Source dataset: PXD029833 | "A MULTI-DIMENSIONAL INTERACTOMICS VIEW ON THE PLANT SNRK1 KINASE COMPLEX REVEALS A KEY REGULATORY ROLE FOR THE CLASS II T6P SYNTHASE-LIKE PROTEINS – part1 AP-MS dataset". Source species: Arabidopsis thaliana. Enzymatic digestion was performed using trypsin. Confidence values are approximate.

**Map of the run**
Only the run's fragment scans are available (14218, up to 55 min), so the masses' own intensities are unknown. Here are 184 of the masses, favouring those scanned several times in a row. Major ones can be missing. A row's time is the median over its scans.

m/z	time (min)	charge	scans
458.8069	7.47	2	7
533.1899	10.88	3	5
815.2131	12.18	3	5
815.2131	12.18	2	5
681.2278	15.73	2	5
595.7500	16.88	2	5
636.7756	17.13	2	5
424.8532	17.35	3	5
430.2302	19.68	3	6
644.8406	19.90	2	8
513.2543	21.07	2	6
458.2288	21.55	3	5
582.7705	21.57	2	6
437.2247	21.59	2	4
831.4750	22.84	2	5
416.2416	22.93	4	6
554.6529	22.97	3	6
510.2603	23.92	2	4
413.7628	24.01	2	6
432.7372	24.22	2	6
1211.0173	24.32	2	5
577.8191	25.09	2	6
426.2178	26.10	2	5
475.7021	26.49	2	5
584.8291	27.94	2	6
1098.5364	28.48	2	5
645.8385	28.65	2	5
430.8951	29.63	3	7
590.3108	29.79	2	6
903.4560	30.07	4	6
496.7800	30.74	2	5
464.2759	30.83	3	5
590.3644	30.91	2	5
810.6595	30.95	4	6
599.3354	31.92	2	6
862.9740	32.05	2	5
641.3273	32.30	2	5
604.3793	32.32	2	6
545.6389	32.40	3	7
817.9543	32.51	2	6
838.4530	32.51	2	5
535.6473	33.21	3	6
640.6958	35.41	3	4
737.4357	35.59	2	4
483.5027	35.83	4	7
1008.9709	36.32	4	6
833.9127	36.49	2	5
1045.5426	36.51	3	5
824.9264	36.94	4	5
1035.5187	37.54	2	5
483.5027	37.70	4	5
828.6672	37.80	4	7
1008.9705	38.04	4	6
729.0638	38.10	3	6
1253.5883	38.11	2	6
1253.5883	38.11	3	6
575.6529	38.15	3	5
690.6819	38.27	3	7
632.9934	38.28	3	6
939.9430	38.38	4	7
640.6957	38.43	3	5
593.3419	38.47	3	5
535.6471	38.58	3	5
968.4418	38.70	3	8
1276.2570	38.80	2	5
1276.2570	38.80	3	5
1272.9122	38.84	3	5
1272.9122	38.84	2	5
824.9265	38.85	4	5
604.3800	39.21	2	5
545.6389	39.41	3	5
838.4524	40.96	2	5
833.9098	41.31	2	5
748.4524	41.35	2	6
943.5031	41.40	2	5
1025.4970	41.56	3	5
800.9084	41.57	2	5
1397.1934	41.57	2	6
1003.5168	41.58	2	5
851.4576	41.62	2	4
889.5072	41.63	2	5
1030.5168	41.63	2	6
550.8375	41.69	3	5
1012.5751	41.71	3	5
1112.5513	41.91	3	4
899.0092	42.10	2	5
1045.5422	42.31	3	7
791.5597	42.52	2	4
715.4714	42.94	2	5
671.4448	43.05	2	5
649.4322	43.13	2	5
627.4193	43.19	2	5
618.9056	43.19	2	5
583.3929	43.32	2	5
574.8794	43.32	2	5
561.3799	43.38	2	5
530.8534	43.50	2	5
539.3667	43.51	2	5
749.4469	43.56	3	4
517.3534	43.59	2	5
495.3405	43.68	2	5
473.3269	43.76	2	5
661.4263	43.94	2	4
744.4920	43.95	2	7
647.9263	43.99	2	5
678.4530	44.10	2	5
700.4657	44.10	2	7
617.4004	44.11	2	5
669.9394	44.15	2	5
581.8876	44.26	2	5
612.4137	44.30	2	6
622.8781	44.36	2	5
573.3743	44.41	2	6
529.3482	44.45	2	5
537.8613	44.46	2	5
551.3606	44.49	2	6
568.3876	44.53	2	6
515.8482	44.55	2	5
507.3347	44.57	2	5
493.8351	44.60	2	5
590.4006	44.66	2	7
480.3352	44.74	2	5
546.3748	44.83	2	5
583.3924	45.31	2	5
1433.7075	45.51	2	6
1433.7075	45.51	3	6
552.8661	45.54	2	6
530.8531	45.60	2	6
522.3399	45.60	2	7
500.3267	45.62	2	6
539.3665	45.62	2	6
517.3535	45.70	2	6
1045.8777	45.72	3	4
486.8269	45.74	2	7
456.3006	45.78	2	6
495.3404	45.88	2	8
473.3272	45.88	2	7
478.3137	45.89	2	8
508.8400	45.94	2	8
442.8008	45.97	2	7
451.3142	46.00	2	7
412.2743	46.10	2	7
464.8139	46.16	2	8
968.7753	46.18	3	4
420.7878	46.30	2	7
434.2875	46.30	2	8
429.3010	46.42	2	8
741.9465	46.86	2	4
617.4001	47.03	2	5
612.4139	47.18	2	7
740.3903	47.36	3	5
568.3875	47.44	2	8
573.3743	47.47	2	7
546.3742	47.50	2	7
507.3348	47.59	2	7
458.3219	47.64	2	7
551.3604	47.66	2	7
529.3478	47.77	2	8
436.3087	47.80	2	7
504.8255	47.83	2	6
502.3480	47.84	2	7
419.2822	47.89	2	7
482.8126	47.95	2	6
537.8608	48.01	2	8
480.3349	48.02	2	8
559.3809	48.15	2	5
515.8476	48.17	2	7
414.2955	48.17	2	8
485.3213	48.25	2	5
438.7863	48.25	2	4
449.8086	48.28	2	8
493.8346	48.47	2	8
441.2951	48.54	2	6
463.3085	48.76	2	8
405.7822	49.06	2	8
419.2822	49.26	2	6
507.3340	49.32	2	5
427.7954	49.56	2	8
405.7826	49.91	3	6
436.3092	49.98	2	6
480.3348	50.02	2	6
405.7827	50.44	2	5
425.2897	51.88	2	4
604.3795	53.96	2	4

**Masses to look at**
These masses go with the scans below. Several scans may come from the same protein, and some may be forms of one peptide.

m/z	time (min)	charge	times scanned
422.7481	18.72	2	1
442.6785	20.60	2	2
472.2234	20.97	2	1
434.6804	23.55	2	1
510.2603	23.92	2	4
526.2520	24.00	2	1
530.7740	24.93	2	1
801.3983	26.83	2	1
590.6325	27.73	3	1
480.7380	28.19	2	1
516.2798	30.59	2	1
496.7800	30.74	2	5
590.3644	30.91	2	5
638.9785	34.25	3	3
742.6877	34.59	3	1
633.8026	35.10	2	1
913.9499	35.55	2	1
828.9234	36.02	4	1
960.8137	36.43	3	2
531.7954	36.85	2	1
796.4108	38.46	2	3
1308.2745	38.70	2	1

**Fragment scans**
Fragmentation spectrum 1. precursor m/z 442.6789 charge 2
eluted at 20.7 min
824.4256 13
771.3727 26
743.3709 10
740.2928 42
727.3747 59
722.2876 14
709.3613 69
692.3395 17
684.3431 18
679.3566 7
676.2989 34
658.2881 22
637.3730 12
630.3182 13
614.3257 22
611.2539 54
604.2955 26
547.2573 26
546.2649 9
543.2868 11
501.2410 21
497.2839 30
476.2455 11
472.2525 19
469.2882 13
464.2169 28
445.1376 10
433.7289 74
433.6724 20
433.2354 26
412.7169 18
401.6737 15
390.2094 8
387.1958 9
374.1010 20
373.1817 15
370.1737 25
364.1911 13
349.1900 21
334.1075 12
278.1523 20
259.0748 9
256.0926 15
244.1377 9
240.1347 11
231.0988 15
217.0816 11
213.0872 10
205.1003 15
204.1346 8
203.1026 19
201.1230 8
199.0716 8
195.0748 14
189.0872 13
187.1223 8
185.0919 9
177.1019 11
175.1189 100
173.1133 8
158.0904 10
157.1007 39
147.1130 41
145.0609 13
Assigned peaks: 145.06 b2 | 147.11 y1 | 256.09 b3-H2O | 278.15 y2 | 334.11 int. M[Oxidation]DA | 349.19 y3 | 433.67 parent-H2O++ | 464.22 y4 | 547.26 y5-CH4SO | 611.25 y5 | 676.30 y6-CH4SO | 722.29 y6-H2O | 740.29 y6
Peptide call: GSEM[Oxidation]DAMK
Confidence: firm, 99%

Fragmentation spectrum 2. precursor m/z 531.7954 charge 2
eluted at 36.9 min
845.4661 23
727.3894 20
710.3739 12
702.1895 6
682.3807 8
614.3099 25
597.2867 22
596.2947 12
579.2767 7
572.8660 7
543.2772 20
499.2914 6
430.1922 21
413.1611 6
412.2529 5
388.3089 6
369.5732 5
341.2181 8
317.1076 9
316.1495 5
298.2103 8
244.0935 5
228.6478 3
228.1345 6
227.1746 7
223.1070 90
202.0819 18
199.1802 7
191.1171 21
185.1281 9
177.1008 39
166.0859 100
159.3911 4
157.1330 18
Assigned peaks: 157.13 a2 | 166.09 y1 | 185.13 b2 | 199.18 int. LL-CO | 202.08 int. NS | 223.11 y2 | 227.17 int. LL | 228.13 int. LN | 298.21 b3 | 316.15 int. SDL | 317.11 int. NSD | 341.22 int. LLN | 412.25 b4 | 430.19 int. LNSD | 499.29 b5 | 596.29 b6-H2O | 597.29 b6-NH3 | 614.31 b6 | 710.37 b7-NH3 | 727.39 b7
Peptide call: ALLNSDLIGF
Confidence: firm, 99%

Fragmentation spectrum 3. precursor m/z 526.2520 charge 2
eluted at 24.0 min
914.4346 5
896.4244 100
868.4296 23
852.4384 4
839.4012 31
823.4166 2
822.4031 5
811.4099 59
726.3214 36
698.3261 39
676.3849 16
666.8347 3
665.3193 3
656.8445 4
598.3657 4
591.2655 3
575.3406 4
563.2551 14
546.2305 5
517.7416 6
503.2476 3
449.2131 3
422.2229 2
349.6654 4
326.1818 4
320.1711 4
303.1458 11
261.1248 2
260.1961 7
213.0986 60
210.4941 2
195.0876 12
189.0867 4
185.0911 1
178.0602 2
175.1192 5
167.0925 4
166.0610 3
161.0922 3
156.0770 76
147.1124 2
Assigned peaks: 156.08 y1 | 195.09 y2-H2O | 213.10 y2 | 303.15 b2-NH3 | 320.17 b2 | 326.18 y3 | 449.21 b3 | 517.74 parent-NH3++ | 546.23 b4-NH3 | 563.26 b4 | 698.33 a5 | 726.32 b5 | 811.41 a6 | 839.40 b6 | 868.43 a7 | 896.42 b7
Peptide call: YRENYLGH
Confidence: firm, 99%

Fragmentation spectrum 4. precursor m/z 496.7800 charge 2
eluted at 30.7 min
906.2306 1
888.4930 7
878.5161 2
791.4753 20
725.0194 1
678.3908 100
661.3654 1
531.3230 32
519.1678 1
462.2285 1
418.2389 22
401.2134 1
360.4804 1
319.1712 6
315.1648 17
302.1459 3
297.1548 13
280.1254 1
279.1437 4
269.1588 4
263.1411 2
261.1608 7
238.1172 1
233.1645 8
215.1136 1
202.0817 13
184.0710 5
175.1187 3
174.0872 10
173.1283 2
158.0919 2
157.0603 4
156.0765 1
Assigned peaks: 158.09 y1-NH3 | 174.09 a2 | 175.12 y1 | 184.07 b2-H2O | 202.08 b2 | 215.11 y2-NH3 | 233.16 int. IF-CO | 261.16 int. IF | 297.15 b3-H2O | 302.15 y3-NH3 | 315.16 b3 | 319.17 y3 | 401.21 y4-NH3 | 418.24 y4 | 462.23 b4 | 531.32 y5 | 661.37 y6-NH3 | 678.39 y6 | 791.48 y7
Peptide call: NSIFIVSGR
Confidence: firm, 99%

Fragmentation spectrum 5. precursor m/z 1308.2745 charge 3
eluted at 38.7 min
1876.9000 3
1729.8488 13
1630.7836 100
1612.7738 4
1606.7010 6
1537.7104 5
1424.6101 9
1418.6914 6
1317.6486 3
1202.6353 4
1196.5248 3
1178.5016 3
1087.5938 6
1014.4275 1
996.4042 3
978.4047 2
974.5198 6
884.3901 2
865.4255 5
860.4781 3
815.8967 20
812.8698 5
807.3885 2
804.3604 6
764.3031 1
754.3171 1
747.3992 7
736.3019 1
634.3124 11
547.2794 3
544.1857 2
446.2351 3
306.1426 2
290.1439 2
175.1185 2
Assigned peaks: 175.12 y1 | 290.14 y2 | 306.14 int. TGF | 446.24 y4 | 547.28 y5 | 634.31 y6 | 747.40 y7 | 764.30 b7 | 978.40 b9-H2O | 996.40 b9 | 1178.50 b11-H2O | 1196.52 b11 | 1424.61 b13 | 1537.71 b14 | 1606.70 b15-H2O
Peptide call: YLGDQ[Deamidated]DATMSILDISMMTGFSPDVEDLKTLSTGVDR
Confidence: fair, 80%

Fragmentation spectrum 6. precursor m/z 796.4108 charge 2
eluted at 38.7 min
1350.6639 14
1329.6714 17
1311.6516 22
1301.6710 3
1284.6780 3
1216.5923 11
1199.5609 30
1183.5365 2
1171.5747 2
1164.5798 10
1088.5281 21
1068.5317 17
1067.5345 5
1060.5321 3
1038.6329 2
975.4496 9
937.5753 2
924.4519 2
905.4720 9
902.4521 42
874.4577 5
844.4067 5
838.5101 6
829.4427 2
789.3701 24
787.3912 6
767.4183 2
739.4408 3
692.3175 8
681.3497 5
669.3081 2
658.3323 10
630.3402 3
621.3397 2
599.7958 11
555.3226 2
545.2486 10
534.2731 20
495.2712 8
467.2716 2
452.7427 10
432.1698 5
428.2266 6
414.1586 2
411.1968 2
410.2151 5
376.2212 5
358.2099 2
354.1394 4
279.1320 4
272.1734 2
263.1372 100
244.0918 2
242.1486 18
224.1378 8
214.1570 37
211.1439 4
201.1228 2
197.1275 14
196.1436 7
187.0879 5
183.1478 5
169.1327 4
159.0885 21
Assigned peaks: 159.09 immonium W | 183.15 int. PL-CO | 211.14 int. PL | 214.16 a2 | 224.14 b2-H2O | 242.15 b2 | 263.14 y2 | 358.21 y3-H2O | 376.22 y3 | 410.22 b3-H2O | 411.20 b3-NH3 | 428.23 b3 | 432.17 int. HYM | 452.74 b7-H2O++ | 495.27 int. PLFH | 534.27 y8++ | 545.25 int. HYML | 599.80 b9-H2O++ | 621.34 b5-NH3 | 658.33 int. PLFHY | 767.42 b6-H2O | 789.37 int. PLFHYM | 1067.53 y8 | 1068.53 b8-NH3 | 1164.58 y9 | 1199.56 b9-NH3 | 1216.59 b9 | 1301.67 a10 | 1311.65 b10-H2O | 1329.67 b10 | 1350.66 y10
Peptide call: QIWPLFHYMLPF
Confidence: fair, 80%

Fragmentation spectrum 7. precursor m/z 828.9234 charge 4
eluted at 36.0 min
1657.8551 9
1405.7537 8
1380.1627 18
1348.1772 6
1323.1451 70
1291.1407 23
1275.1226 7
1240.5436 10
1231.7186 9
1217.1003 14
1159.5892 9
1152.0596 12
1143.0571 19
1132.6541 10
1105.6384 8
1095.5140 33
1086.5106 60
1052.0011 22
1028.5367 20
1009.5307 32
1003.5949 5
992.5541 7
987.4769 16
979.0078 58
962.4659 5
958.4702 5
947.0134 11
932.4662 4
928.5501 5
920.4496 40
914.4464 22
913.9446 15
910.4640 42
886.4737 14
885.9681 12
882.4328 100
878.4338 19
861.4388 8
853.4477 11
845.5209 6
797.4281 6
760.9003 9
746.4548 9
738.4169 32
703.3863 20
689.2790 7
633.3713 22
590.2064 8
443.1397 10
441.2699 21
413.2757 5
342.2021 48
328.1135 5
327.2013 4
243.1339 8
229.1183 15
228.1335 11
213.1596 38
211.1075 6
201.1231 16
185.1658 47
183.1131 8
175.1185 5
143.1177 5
Assigned peaks: 175.12 y1 | 185.17 a2 | 201.12 int. EV-CO | 211.11 int. EV-H2O | 213.16 b2 | 228.13 int. IN | 229.12 int. EV | 243.13 int. IE | 327.20 int. VIN | 328.11 int. PDD | 342.20 b3 | 413.28 a4 | 441.27 b4 | 443.14 int. PDDD | 590.21 int. PDDDF | 633.37 y5 | 689.28 int. PDDDFV | 703.39 y11++ | 746.45 y6 | 760.90 y12++ | 845.52 y7 | 882.43 y21+++ | 885.97 y14++ | 886.47 y14++ 13C | 920.45 y22+++ | 947.01 y15-CH4SO++ | 979.01 y15++ | 992.55 y8 | 1028.54 y16++ | 1095.51 b18-H2O++ | 1105.64 y9 | 1152.06 b19-H2O++ | 1159.59 y18++ | 1217.10 y19++ | 1275.12 b21-H2O++ | 1291.14 y21-CH4SO++ | 1323.15 y21++ | 1380.16 y22++ | 1405.75 y11 | 1657.86 y13
Peptide call: VIEVINPDDDFVWIHDYHLM[Oxidation]VLPTFLR
Confidence: firm, 99%

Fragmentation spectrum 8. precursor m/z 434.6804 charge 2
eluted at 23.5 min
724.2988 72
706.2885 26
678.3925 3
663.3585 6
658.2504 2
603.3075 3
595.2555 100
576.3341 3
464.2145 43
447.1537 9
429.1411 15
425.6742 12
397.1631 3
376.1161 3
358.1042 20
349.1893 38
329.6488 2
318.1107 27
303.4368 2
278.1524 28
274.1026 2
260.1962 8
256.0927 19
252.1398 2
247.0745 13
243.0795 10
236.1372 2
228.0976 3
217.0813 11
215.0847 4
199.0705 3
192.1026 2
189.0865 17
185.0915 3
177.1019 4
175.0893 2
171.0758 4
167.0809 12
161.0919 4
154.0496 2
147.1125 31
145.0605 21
Compared with scan 1, this peptide measures about 16.00 Da lighter. The peaks in common include that scan's b2, y1, y2, y3 and y4. Moved by the same mass: scan 1's y5 to 595.26, y6 to 724.30.
Assigned peaks: 145.06 b2 | 147.11 y1 | 189.09 int. SE-CO | 199.07 int. SE-H2O | 217.08 int. SE | 247.07 int. MD | 256.09 b3-H2O | 274.10 b3 | 278.15 y2 | 318.11 int. MDA | 349.19 y3 | 358.10 int. EMD-H2O | 376.12 int. EMD | 397.16 y7-H2O++ | 425.67 parent-H2O++ | 447.15 int. EMDA | 464.21 y4 | 595.26 y5 | 706.29 y6-H2O | 724.30 y6
Peptide call: GSEMDAMK
Confidence: firm, 99%

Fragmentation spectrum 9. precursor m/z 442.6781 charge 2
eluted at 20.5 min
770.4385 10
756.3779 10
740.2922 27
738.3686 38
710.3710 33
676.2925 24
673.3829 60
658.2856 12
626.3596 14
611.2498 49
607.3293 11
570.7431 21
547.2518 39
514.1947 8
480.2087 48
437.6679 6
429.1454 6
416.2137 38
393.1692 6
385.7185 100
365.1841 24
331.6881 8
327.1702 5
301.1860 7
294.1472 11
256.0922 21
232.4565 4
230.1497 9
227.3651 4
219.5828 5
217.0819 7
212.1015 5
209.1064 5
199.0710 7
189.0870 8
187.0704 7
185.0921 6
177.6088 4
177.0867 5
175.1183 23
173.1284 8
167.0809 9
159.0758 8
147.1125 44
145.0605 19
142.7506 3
The same precursor as scan 1 and at about the same time. A modification may sit on another residue here, which would move the fragments between the two sites. The peaks in common include scan 1's b2, y1, y5 and y6.
Assigned peaks: 145.06 b2 | 147.11 y1 | 230.15 y2-CH4SO | 256.09 b3-H2O | 294.15 y2 | 301.19 y3-CH4SO | 365.18 y3 | 416.21 y4-CH4SO | 480.21 y4 | 547.25 y5-CH4SO | 611.25 y5 | 676.29 y6-CH4SO | 740.29 y6
Peptide call: GSEMDAM[Oxidation]K
Confidence: firm, 99%

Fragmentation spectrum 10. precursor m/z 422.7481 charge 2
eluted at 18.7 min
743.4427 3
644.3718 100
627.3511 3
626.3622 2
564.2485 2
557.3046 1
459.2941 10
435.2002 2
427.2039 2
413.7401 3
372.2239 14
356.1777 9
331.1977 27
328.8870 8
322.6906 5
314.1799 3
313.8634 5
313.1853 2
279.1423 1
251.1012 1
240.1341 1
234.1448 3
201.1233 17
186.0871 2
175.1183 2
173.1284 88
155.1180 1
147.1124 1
Assigned peaks: 147.11 y1 | 173.13 a2 | 186.09 int. GQ | 201.12 b2 | 234.14 y2 | 240.13 b3-H2O | 313.19 y3-H2O | 314.18 y6-NH3++ | 322.69 y6++ | 331.20 y3 | 372.22 y7++ | 413.74 parent-H2O++ | 459.29 y4 | 626.36 y6-H2O | 627.35 y6-NH3 | 644.37 y6 | 743.44 y7
Peptide call: TVGQKPSK
Confidence: firm, 99%

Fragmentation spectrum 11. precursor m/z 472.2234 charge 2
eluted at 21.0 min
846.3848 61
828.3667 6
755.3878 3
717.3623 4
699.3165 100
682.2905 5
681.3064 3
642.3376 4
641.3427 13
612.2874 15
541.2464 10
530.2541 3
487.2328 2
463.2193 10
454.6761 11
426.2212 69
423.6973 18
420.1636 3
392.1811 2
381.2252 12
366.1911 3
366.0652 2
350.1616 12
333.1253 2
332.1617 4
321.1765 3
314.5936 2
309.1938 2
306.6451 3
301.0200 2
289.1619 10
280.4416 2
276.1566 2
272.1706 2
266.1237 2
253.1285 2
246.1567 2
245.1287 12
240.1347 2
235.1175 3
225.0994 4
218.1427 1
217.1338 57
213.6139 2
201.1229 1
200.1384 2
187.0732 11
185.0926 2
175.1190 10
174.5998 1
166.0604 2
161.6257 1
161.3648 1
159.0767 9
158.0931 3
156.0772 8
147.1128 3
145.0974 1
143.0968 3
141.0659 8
Assigned peaks: 141.07 int. SA-H2O | 158.09 y1-NH3 | 159.08 int. SA | 175.12 y1 | 187.07 int. AD | 213.61 y4++ | 217.13 a2 | 245.13 b2 | 289.16 y3 | 306.65 y6++ | 332.16 b3 | 350.16 y7++ | 423.70 y8++ | 426.22 y4 | 463.22 parent-H2O++ | 541.25 y5 | 612.29 y6 | 681.31 y7-H2O | 682.29 y7-NH3 | 699.32 y7 | 846.38 y8
Peptide call: PFSADHGGR
Confidence: firm, 99%

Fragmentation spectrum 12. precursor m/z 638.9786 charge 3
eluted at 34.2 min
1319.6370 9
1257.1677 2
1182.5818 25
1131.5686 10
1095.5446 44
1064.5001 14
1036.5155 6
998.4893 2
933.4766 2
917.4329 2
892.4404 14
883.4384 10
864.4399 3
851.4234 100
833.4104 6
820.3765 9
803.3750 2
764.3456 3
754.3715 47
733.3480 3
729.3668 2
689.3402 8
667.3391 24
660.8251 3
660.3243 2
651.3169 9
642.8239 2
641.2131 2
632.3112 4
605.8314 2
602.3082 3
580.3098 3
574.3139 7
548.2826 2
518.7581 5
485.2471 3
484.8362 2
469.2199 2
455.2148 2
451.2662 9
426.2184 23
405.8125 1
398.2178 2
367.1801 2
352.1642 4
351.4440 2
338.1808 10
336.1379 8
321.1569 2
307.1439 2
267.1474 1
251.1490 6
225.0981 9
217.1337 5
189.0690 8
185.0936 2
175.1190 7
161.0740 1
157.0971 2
Assigned peaks: 157.10 int. SP-CO | 161.07 a2 | 175.12 y1 | 185.09 int. SP | 189.07 b2 | 225.10 int. HS | 251.15 int. LH | 321.16 y2-NH3 | 336.14 b3 | 338.18 y2 | 352.16 int. GFF | 367.18 b6++ | 398.22 int. FLH | 426.22 y7++ | 451.27 y3 | 469.22 int. HSPF | 485.25 int. FLHS | 548.28 y9++ | 580.31 y4 | 651.32 y11-H2O++ | 660.32 y11++ | 660.83 y11++ 13C | 667.34 y5 | 733.35 b6 | 754.37 y6 | 820.38 b7 | 833.41 y7-H2O | 851.42 y7 | 883.44 y15-H2O++ | 892.44 y15++ | 917.43 b8 | 998.49 y8 | 1064.50 b9 | 1095.54 y9 | 1182.58 y10 | 1319.64 y11
Peptide call: MGFFLHSPFPSSEIYR
Confidence: firm, 99%

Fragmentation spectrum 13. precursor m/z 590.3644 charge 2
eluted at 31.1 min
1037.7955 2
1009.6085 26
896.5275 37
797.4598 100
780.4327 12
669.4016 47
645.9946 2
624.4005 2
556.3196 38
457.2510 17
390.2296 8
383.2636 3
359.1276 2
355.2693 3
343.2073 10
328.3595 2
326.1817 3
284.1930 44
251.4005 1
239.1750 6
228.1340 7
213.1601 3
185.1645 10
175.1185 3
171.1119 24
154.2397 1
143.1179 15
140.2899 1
Assigned peaks: 143.12 a2 | 171.11 b2 | 175.12 y1 | 185.16 int. VL-CO | 213.16 int. VL | 228.13 int. VQ | 284.19 b3 | 326.18 y3-NH3 | 343.21 y3 | 355.27 a4 | 383.26 b4 | 457.25 y4 | 556.32 y5 | 624.40 b6 | 669.40 y6 | 780.43 y7-NH3 | 797.46 y7 | 896.53 y8 | 1009.61 y9
Peptide call: AVLVQIVNPAR
Confidence: firm, 99%

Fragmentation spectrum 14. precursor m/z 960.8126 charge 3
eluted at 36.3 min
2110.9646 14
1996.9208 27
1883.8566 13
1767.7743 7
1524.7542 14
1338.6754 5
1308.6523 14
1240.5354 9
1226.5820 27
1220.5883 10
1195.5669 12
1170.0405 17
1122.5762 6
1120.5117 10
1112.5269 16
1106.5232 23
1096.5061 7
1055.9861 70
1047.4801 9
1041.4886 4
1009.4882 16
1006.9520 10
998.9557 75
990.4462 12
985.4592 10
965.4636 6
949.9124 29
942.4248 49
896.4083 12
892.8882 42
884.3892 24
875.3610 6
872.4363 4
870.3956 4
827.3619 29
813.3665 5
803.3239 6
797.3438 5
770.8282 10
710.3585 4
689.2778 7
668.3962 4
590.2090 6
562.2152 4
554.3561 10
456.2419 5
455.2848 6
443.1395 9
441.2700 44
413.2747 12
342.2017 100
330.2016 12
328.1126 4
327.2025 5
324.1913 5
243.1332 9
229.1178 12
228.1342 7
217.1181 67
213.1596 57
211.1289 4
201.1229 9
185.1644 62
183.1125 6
Compared with scan 7, this peptide measures about 432.25 Da lighter. Shared peaks include scan 7's b2, b3 and b4.
Assigned peaks: 185.16 a2 | 213.16 b2 | 217.12 y2 | 324.19 b3-H2O | 327.20 int. VIN | 328.11 int. PDD | 330.20 y3 | 342.20 b3 | 413.27 a4 | 441.27 b4 | 443.14 int. PDDD | 455.28 int. IEVI | 456.24 int. EVIN | 554.36 b5 | 590.21 int. PDDDF | 668.40 b6 | 689.28 int. PDDDFV | 1220.59 y20++ | 1226.58 b20++ | 1338.68 y11 | 1524.75 y12
Peptide call: VIEVINPDDDFVWIHDYHLMVLPT
Confidence: good, 90%

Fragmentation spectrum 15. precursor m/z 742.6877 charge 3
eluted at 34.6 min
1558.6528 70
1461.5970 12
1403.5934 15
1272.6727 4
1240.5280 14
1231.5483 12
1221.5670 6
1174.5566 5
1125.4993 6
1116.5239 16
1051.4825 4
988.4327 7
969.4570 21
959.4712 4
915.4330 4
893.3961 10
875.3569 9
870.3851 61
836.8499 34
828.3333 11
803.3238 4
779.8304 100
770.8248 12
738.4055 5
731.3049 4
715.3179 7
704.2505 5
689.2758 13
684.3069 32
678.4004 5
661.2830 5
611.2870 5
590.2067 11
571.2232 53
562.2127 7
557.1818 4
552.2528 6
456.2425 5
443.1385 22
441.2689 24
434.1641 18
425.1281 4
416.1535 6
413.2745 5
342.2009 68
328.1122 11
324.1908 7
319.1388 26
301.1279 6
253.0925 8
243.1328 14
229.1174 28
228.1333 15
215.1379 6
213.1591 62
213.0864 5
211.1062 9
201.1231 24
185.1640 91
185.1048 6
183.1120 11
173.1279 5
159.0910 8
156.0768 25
Relative to scan 14, this peptide measures about 654.37 Da lighter. Shared peaks include scan 14's b2, b3 and b4. Shifted by that mass, divided by the ion's charge: scan 14's y11 to 684.31 (y5 here), y12 to 870.39 (y6 here), y20++ to 893.40 (y14++ here).
Assigned peaks: 156.08 y1 | 159.09 immonium W | 185.16 a2 | 201.12 int. EV-CO | 211.11 int. EV-H2O | 213.09 int. PD | 213.16 b2 | 215.14 int. IE-CO | 228.13 int. IN | 229.12 int. EV | 243.13 int. IE | 253.09 int. HD | 301.13 y2-H2O | 319.14 y2 | 324.19 b3-H2O | 328.11 int. PDD | 342.20 b3 | 413.27 a4 | 416.15 y3-H2O | 434.16 y3 | 441.27 b4 | 443.14 int. PDDD | 456.24 int. EVIN | 552.25 int. WIHD | 571.22 y4 | 590.21 int. PDDDF | 684.31 y5 | 689.28 int. PDDDFV | 731.30 y11++ | 770.82 y12-H2O++ | 779.83 y12++ | 828.33 y13-NH3++ | 836.85 y13++ | 870.39 y6 | 893.40 y14++ | 969.46 y7 | 1116.52 y8 | 1231.55 y9 | 1461.60 y11 | 1558.65 y12
Peptide call: VIEVINPDDDFVWIHDYH
Confidence: firm, 99%

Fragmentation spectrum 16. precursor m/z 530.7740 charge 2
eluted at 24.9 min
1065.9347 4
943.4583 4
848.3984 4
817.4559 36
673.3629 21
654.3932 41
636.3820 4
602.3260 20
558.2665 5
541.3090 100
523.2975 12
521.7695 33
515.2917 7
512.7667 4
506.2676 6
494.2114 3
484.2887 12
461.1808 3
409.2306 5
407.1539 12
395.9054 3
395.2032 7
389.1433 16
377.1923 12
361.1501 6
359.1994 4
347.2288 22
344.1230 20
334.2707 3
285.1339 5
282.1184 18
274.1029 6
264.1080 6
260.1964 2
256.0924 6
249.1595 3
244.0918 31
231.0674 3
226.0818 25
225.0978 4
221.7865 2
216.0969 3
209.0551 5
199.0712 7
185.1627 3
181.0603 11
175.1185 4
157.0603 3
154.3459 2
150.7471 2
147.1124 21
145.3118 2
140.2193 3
Assigned peaks: 147.11 y1 | 216.10 a2 | 225.10 int. HS | 226.08 b2-H2O | 244.09 b2 | 260.20 y2 | 264.11 int. GHS-H2O | 282.12 int. GHS | 347.23 y3 | 389.14 b3-H2O | 395.20 int. LGHS | 407.15 b3 | 409.23 y7++ | 484.29 y4 | 521.77 parent-H2O++ | 523.30 y5-H2O | 541.31 y5 | 636.38 y6-H2O | 654.39 y6 | 817.46 y7
Peptide call: ENYLGHSIK
Confidence: firm, 99%

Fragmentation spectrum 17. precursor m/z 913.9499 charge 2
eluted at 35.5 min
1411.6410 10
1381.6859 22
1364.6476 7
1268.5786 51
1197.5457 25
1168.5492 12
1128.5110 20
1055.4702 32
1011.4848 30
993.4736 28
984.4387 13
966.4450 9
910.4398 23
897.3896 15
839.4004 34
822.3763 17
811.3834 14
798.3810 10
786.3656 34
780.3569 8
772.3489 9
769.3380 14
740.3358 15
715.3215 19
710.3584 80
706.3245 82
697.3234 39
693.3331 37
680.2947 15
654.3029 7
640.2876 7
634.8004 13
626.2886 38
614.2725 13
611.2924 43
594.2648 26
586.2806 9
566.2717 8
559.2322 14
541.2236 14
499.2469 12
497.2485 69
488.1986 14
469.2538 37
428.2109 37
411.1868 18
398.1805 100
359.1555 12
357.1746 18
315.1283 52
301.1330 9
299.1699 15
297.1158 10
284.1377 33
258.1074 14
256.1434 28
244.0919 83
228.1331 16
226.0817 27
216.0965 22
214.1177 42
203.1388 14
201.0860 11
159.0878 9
Assigned peaks: 203.14 y2 | 214.12 b2 | 258.11 int. GEA | 297.12 int. NEA-H2O | 299.17 int. ALN | 315.13 int. NEA | 357.17 int. LNE | 359.16 int. EATG | 398.18 int. NPW | 428.21 y4-H2O | 469.25 a4 | 497.25 b4 | 594.26 b5-NH3 | 611.29 b5 | 626.29 int. PWNVE | 693.33 b6-NH3 | 697.32 int. PWNVEA | 710.36 b6 | 822.38 b7-NH3 | 839.40 b7 | 910.44 b8 | 993.47 b9-H2O | 1011.48 b9 | 1197.55 b11 | 1268.58 b12 | 1364.65 b13-NH3 | 1381.69 b13
Peptide call: VNPWNVEATGEALNEAL
Confidence: firm, 99%

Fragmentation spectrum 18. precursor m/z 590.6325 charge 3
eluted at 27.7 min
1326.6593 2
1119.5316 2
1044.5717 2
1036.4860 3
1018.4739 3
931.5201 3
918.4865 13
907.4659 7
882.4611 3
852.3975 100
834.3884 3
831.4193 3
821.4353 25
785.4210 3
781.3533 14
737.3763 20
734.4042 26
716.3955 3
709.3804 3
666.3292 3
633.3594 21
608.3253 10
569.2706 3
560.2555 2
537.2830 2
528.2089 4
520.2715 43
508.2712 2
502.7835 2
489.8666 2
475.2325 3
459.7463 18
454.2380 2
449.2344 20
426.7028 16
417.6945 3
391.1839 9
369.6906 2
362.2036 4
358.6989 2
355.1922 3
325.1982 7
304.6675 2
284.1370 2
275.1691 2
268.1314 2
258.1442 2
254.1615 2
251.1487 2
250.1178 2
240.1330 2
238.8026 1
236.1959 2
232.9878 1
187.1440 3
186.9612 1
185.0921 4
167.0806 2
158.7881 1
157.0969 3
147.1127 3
Assigned peaks: 147.11 y1 | 157.10 int. PS-CO | 167.08 int. PS-H2O | 185.09 int. PS | 254.16 int. PR | 258.14 y2-NH3 | 275.17 y2 | 284.14 int. PW | 304.67 b5++ | 325.20 b3 | 358.70 y7-H2O++ | 362.20 y3 | 417.69 b7-H2O++ | 426.70 b7++ | 449.23 y4 | 459.75 y9++ | 475.23 b8++ | 520.27 y5 | 528.21 int. PWED | 569.27 b10++ | 608.33 b5 | 633.36 y6 | 709.38 a6 | 716.40 y7-H2O | 734.40 y7 | 737.38 b6 | 821.44 y8 | 834.39 b7-H2O | 852.40 b7 | 918.49 y9 | 1018.47 b9-H2O | 1036.49 b9 | 1119.53 b10-H2O
Peptide call: APRPWEDPSTLASSQK
Confidence: firm, 99%

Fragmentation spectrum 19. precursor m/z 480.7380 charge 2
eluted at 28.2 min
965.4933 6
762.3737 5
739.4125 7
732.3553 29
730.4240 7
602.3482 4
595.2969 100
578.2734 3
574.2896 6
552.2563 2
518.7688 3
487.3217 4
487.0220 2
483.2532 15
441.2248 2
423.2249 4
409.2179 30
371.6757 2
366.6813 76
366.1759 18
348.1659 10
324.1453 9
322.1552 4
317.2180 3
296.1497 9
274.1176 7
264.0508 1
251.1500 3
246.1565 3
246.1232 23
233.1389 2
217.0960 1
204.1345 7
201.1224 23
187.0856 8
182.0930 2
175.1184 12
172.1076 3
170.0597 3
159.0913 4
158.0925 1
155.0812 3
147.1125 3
Assigned peaks: 158.09 y1-NH3 | 159.09 immonium W | 175.12 y1 | 201.12 a2 | 246.16 y2 | 251.15 int. LH | 296.15 int. HW-CO | 324.15 int. HW | 348.17 b3-H2O | 366.18 b3 | 366.68 y5++ | 409.22 y3 | 423.22 y6++ | 552.26 b4 | 578.27 y4-NH3 | 595.30 y4 | 732.36 y5
Peptide call: DLHWYAR
Confidence: firm, 99%

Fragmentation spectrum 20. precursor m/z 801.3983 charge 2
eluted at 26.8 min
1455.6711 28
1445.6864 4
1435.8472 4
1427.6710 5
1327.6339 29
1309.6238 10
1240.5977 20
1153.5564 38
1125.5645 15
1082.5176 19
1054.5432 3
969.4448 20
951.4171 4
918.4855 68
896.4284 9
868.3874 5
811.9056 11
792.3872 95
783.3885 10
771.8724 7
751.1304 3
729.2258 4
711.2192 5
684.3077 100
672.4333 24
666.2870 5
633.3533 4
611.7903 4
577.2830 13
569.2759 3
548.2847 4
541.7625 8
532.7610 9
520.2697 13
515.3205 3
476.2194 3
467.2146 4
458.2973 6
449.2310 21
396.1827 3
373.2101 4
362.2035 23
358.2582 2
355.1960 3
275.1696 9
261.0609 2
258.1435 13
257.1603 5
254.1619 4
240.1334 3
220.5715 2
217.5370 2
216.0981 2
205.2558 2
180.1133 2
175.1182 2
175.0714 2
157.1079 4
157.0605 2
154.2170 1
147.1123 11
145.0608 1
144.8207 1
Against scan 18, this peptide measures about 168.09 Da lighter. Recurring here: scan 18's y1, y2, y3, y4, y5, y6 and y9. Shifted by that mass: that scan's b6 to 569.28 (b4 here), b7 to 684.31 (b5 here), b9 to 868.39 (b7 here).
Assigned peaks: 147.11 y1 | 157.06 int. SS-H2O | 175.07 int. SS | 216.10 int. SQ | 254.16 b2 | 257.16 y2-H2O | 258.14 y2-NH3 | 275.17 y2 | 362.20 y3 | 449.23 y4 | 476.22 b8-H2O++ | 520.27 y5 | 532.76 b9-H2O++ | 541.76 b9++ | 569.28 b4 | 577.28 b10++ | 611.79 b11-H2O++ | 633.35 y6 | 666.29 b5-H2O | 684.31 b5 | 792.39 parent-H2O++ | 868.39 b7 | 918.49 y9 | 951.42 b8-H2O | 969.44 b8 | 1082.52 b9 | 1125.56 a10 | 1153.56 b10 | 1240.60 b11 | 1309.62 b12-H2O | 1327.63 b12 | 1427.67 y13-H2O | 1445.69 y13 | 1455.67 b13
Peptide call: RPWEDPSTLASSQK
Confidence: firm, 99%

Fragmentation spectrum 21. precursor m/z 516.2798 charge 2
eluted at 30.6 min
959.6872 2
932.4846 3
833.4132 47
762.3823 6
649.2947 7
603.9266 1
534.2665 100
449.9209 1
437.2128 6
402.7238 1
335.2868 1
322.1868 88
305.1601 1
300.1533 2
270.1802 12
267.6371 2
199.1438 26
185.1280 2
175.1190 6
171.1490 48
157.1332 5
Assigned peaks: 157.13 int. AL-CO | 171.15 a2 | 175.12 y1 | 185.13 int. AL | 199.14 b2 | 267.64 y4++ | 270.18 b3 | 300.15 int. ALD | 305.16 y2-NH3 | 322.19 y2 | 437.21 y3 | 534.27 y4 | 649.29 y5 | 762.38 y6 | 833.41 y7 | 932.48 y8
Peptide call: VVALDPN[Deamidated]FR
Confidence: firm, 99%

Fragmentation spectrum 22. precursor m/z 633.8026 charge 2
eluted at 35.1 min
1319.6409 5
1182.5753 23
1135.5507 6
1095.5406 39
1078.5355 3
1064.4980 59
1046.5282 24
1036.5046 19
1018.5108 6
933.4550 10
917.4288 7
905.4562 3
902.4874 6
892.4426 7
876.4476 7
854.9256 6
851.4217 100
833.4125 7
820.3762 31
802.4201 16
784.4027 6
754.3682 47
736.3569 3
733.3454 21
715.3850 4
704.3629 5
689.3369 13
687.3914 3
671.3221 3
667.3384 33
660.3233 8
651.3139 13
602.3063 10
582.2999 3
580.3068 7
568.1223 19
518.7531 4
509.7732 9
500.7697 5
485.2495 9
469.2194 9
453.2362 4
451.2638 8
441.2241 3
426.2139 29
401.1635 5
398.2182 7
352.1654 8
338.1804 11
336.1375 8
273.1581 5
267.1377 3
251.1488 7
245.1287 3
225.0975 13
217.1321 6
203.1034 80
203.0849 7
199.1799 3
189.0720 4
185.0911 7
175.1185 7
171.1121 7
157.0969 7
Relative to scan 12, this peptide measures about 648.32 Da lighter. Recurring here: scan 12's b2, b3, b6, b7, b8 and b9. Moved by the same mass: scan 12's y7 to 203.10 (y2 here), y11 to 671.32 (y6 here).
Assigned peaks: 185.09 y2-H2O | 189.07 b2 | 203.10 y2 | 336.14 b3 | 338.18 int. LHS | 352.17 int. GFF | 398.22 int. FLH | 469.22 int. HSPF | 485.25 int. FLHS | 671.32 y6 | 733.35 b6 | 784.40 y7 | 820.38 b7 | 917.43 b8 | 1036.50 a9 | 1064.50 b9 | 1078.54 y9 | 1135.55 y10
Peptide call: MGFFLHSPFPS
Confidence: firm, 99%

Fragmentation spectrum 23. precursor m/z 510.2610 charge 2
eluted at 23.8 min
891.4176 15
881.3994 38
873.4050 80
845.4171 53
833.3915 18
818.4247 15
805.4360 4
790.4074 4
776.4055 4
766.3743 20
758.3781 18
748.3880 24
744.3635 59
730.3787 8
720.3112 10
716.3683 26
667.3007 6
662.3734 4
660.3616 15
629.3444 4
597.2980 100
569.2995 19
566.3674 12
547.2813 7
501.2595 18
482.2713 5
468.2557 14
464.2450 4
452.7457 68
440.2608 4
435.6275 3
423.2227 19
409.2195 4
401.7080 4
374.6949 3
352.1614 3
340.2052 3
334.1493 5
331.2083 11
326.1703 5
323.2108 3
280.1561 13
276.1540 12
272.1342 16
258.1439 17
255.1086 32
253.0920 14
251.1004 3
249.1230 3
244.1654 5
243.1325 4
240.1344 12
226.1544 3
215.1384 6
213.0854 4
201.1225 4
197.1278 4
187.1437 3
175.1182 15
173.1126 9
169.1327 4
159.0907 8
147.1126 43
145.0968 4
Assigned peaks: 147.11 y1 | 169.13 int. PV-CO | 197.13 int. PV | 255.11 b2-NH3 | 258.14 y2-H2O | 272.13 b2 | 276.15 y2 | 326.17 y5++ | 352.16 b3-NH3 | 374.69 y6++ | 423.22 y3 | 440.26 a4 | 452.75 y7++ | 468.26 b4 | 482.27 int. RPVE | 501.26 parent-H2O++ | 569.30 a5 | 597.30 b5 | 716.37 a6 | 730.38 y6-H2O | 744.36 b6 | 748.39 y6 | 845.42 a7 | 873.41 b7
Peptide call: DRPVEFEK
Confidence: firm, 99%

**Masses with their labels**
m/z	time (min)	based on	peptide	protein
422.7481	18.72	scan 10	TVGQKPSK	TPS7 (or a close relative)
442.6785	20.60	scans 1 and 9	GSEMDAM[Oxidation]K	hypothetical protein (A0A384L4L6)
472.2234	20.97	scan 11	PFSADHGGR	TPS7
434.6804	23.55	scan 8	GSEMDAMK	hypothetical protein (A0A384L4L6)
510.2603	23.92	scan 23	DRPVEFEK	SKIP
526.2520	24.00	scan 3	YRENYLGH	hypothetical protein (A0A384L4L6)
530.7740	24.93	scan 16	ENYLGHSIK	hypothetical protein (A0A384L4L6)
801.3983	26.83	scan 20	RPWEDPSTLASSQK	hypothetical protein (A0A384L4L6)
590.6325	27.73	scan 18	APRPWEDPSTLASSQK	hypothetical protein (A0A384L4L6)
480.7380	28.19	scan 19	DLHWYAR	hypothetical protein (A0A384L4L6)
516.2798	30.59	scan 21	VVALDPN[Deamidated]FR	TPS7 (or a close relative)
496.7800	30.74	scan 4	NSIFIVSGR	TPS7
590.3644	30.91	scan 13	AVLVQIVNPAR	TPS7
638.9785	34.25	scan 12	MGFFLHSPFPSSEIYR	TPS7
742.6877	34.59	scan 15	VIEVINPDDDFVWIHDYH	TPS7
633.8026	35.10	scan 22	MGFFLHSPFPS	TPS7
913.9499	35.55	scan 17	VNPWNVEATGEALNEAL	TPS7
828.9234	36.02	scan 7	VIEVINPDDDFVWIHDYHLM[Oxidation]VLPTFLR	TPS7
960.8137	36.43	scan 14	VIEVINPDDDFVWIHDYHLMVLPT	TPS7
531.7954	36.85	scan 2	ALLNSDLIGF	TPS7 (or a close relative)
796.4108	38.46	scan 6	QIWPLFHYMLPF (uncertain)	TPS7, if the peptide is right
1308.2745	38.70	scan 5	YLGDQ[Deamidated]DATMSILDISMMTGFSPDVEDLKTLSTGVDR (uncertain)	C3 of Bos taurus, a contaminant, if the peptide is right

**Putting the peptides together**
- Scans 1, 3, 8, 9, 16, 18, 19 and 20: 6 peptides of hypothetical protein (At3g52220, A0A384L4L6). These scans cover residues 26-36, 47-53, 59-66 and 135-150 of its 237 residues.
- Scans 2, 4, 7, 10, 11, 12, 13, 14, 15, 17, 21 and 22: 12 peptides of Probable alpha,alpha-trehalose-phosphate synthase [UDP-forming] 7 (TPS7, Q9LMI0). These scans cover residues 161-169, 189-215, 223-238, 249-258, 368-378, 488-504, 561-569, 623-631 and 808-815 of its 851 residues. 3 of the peptides could also come from a close relative. Scan 6 may belong here too.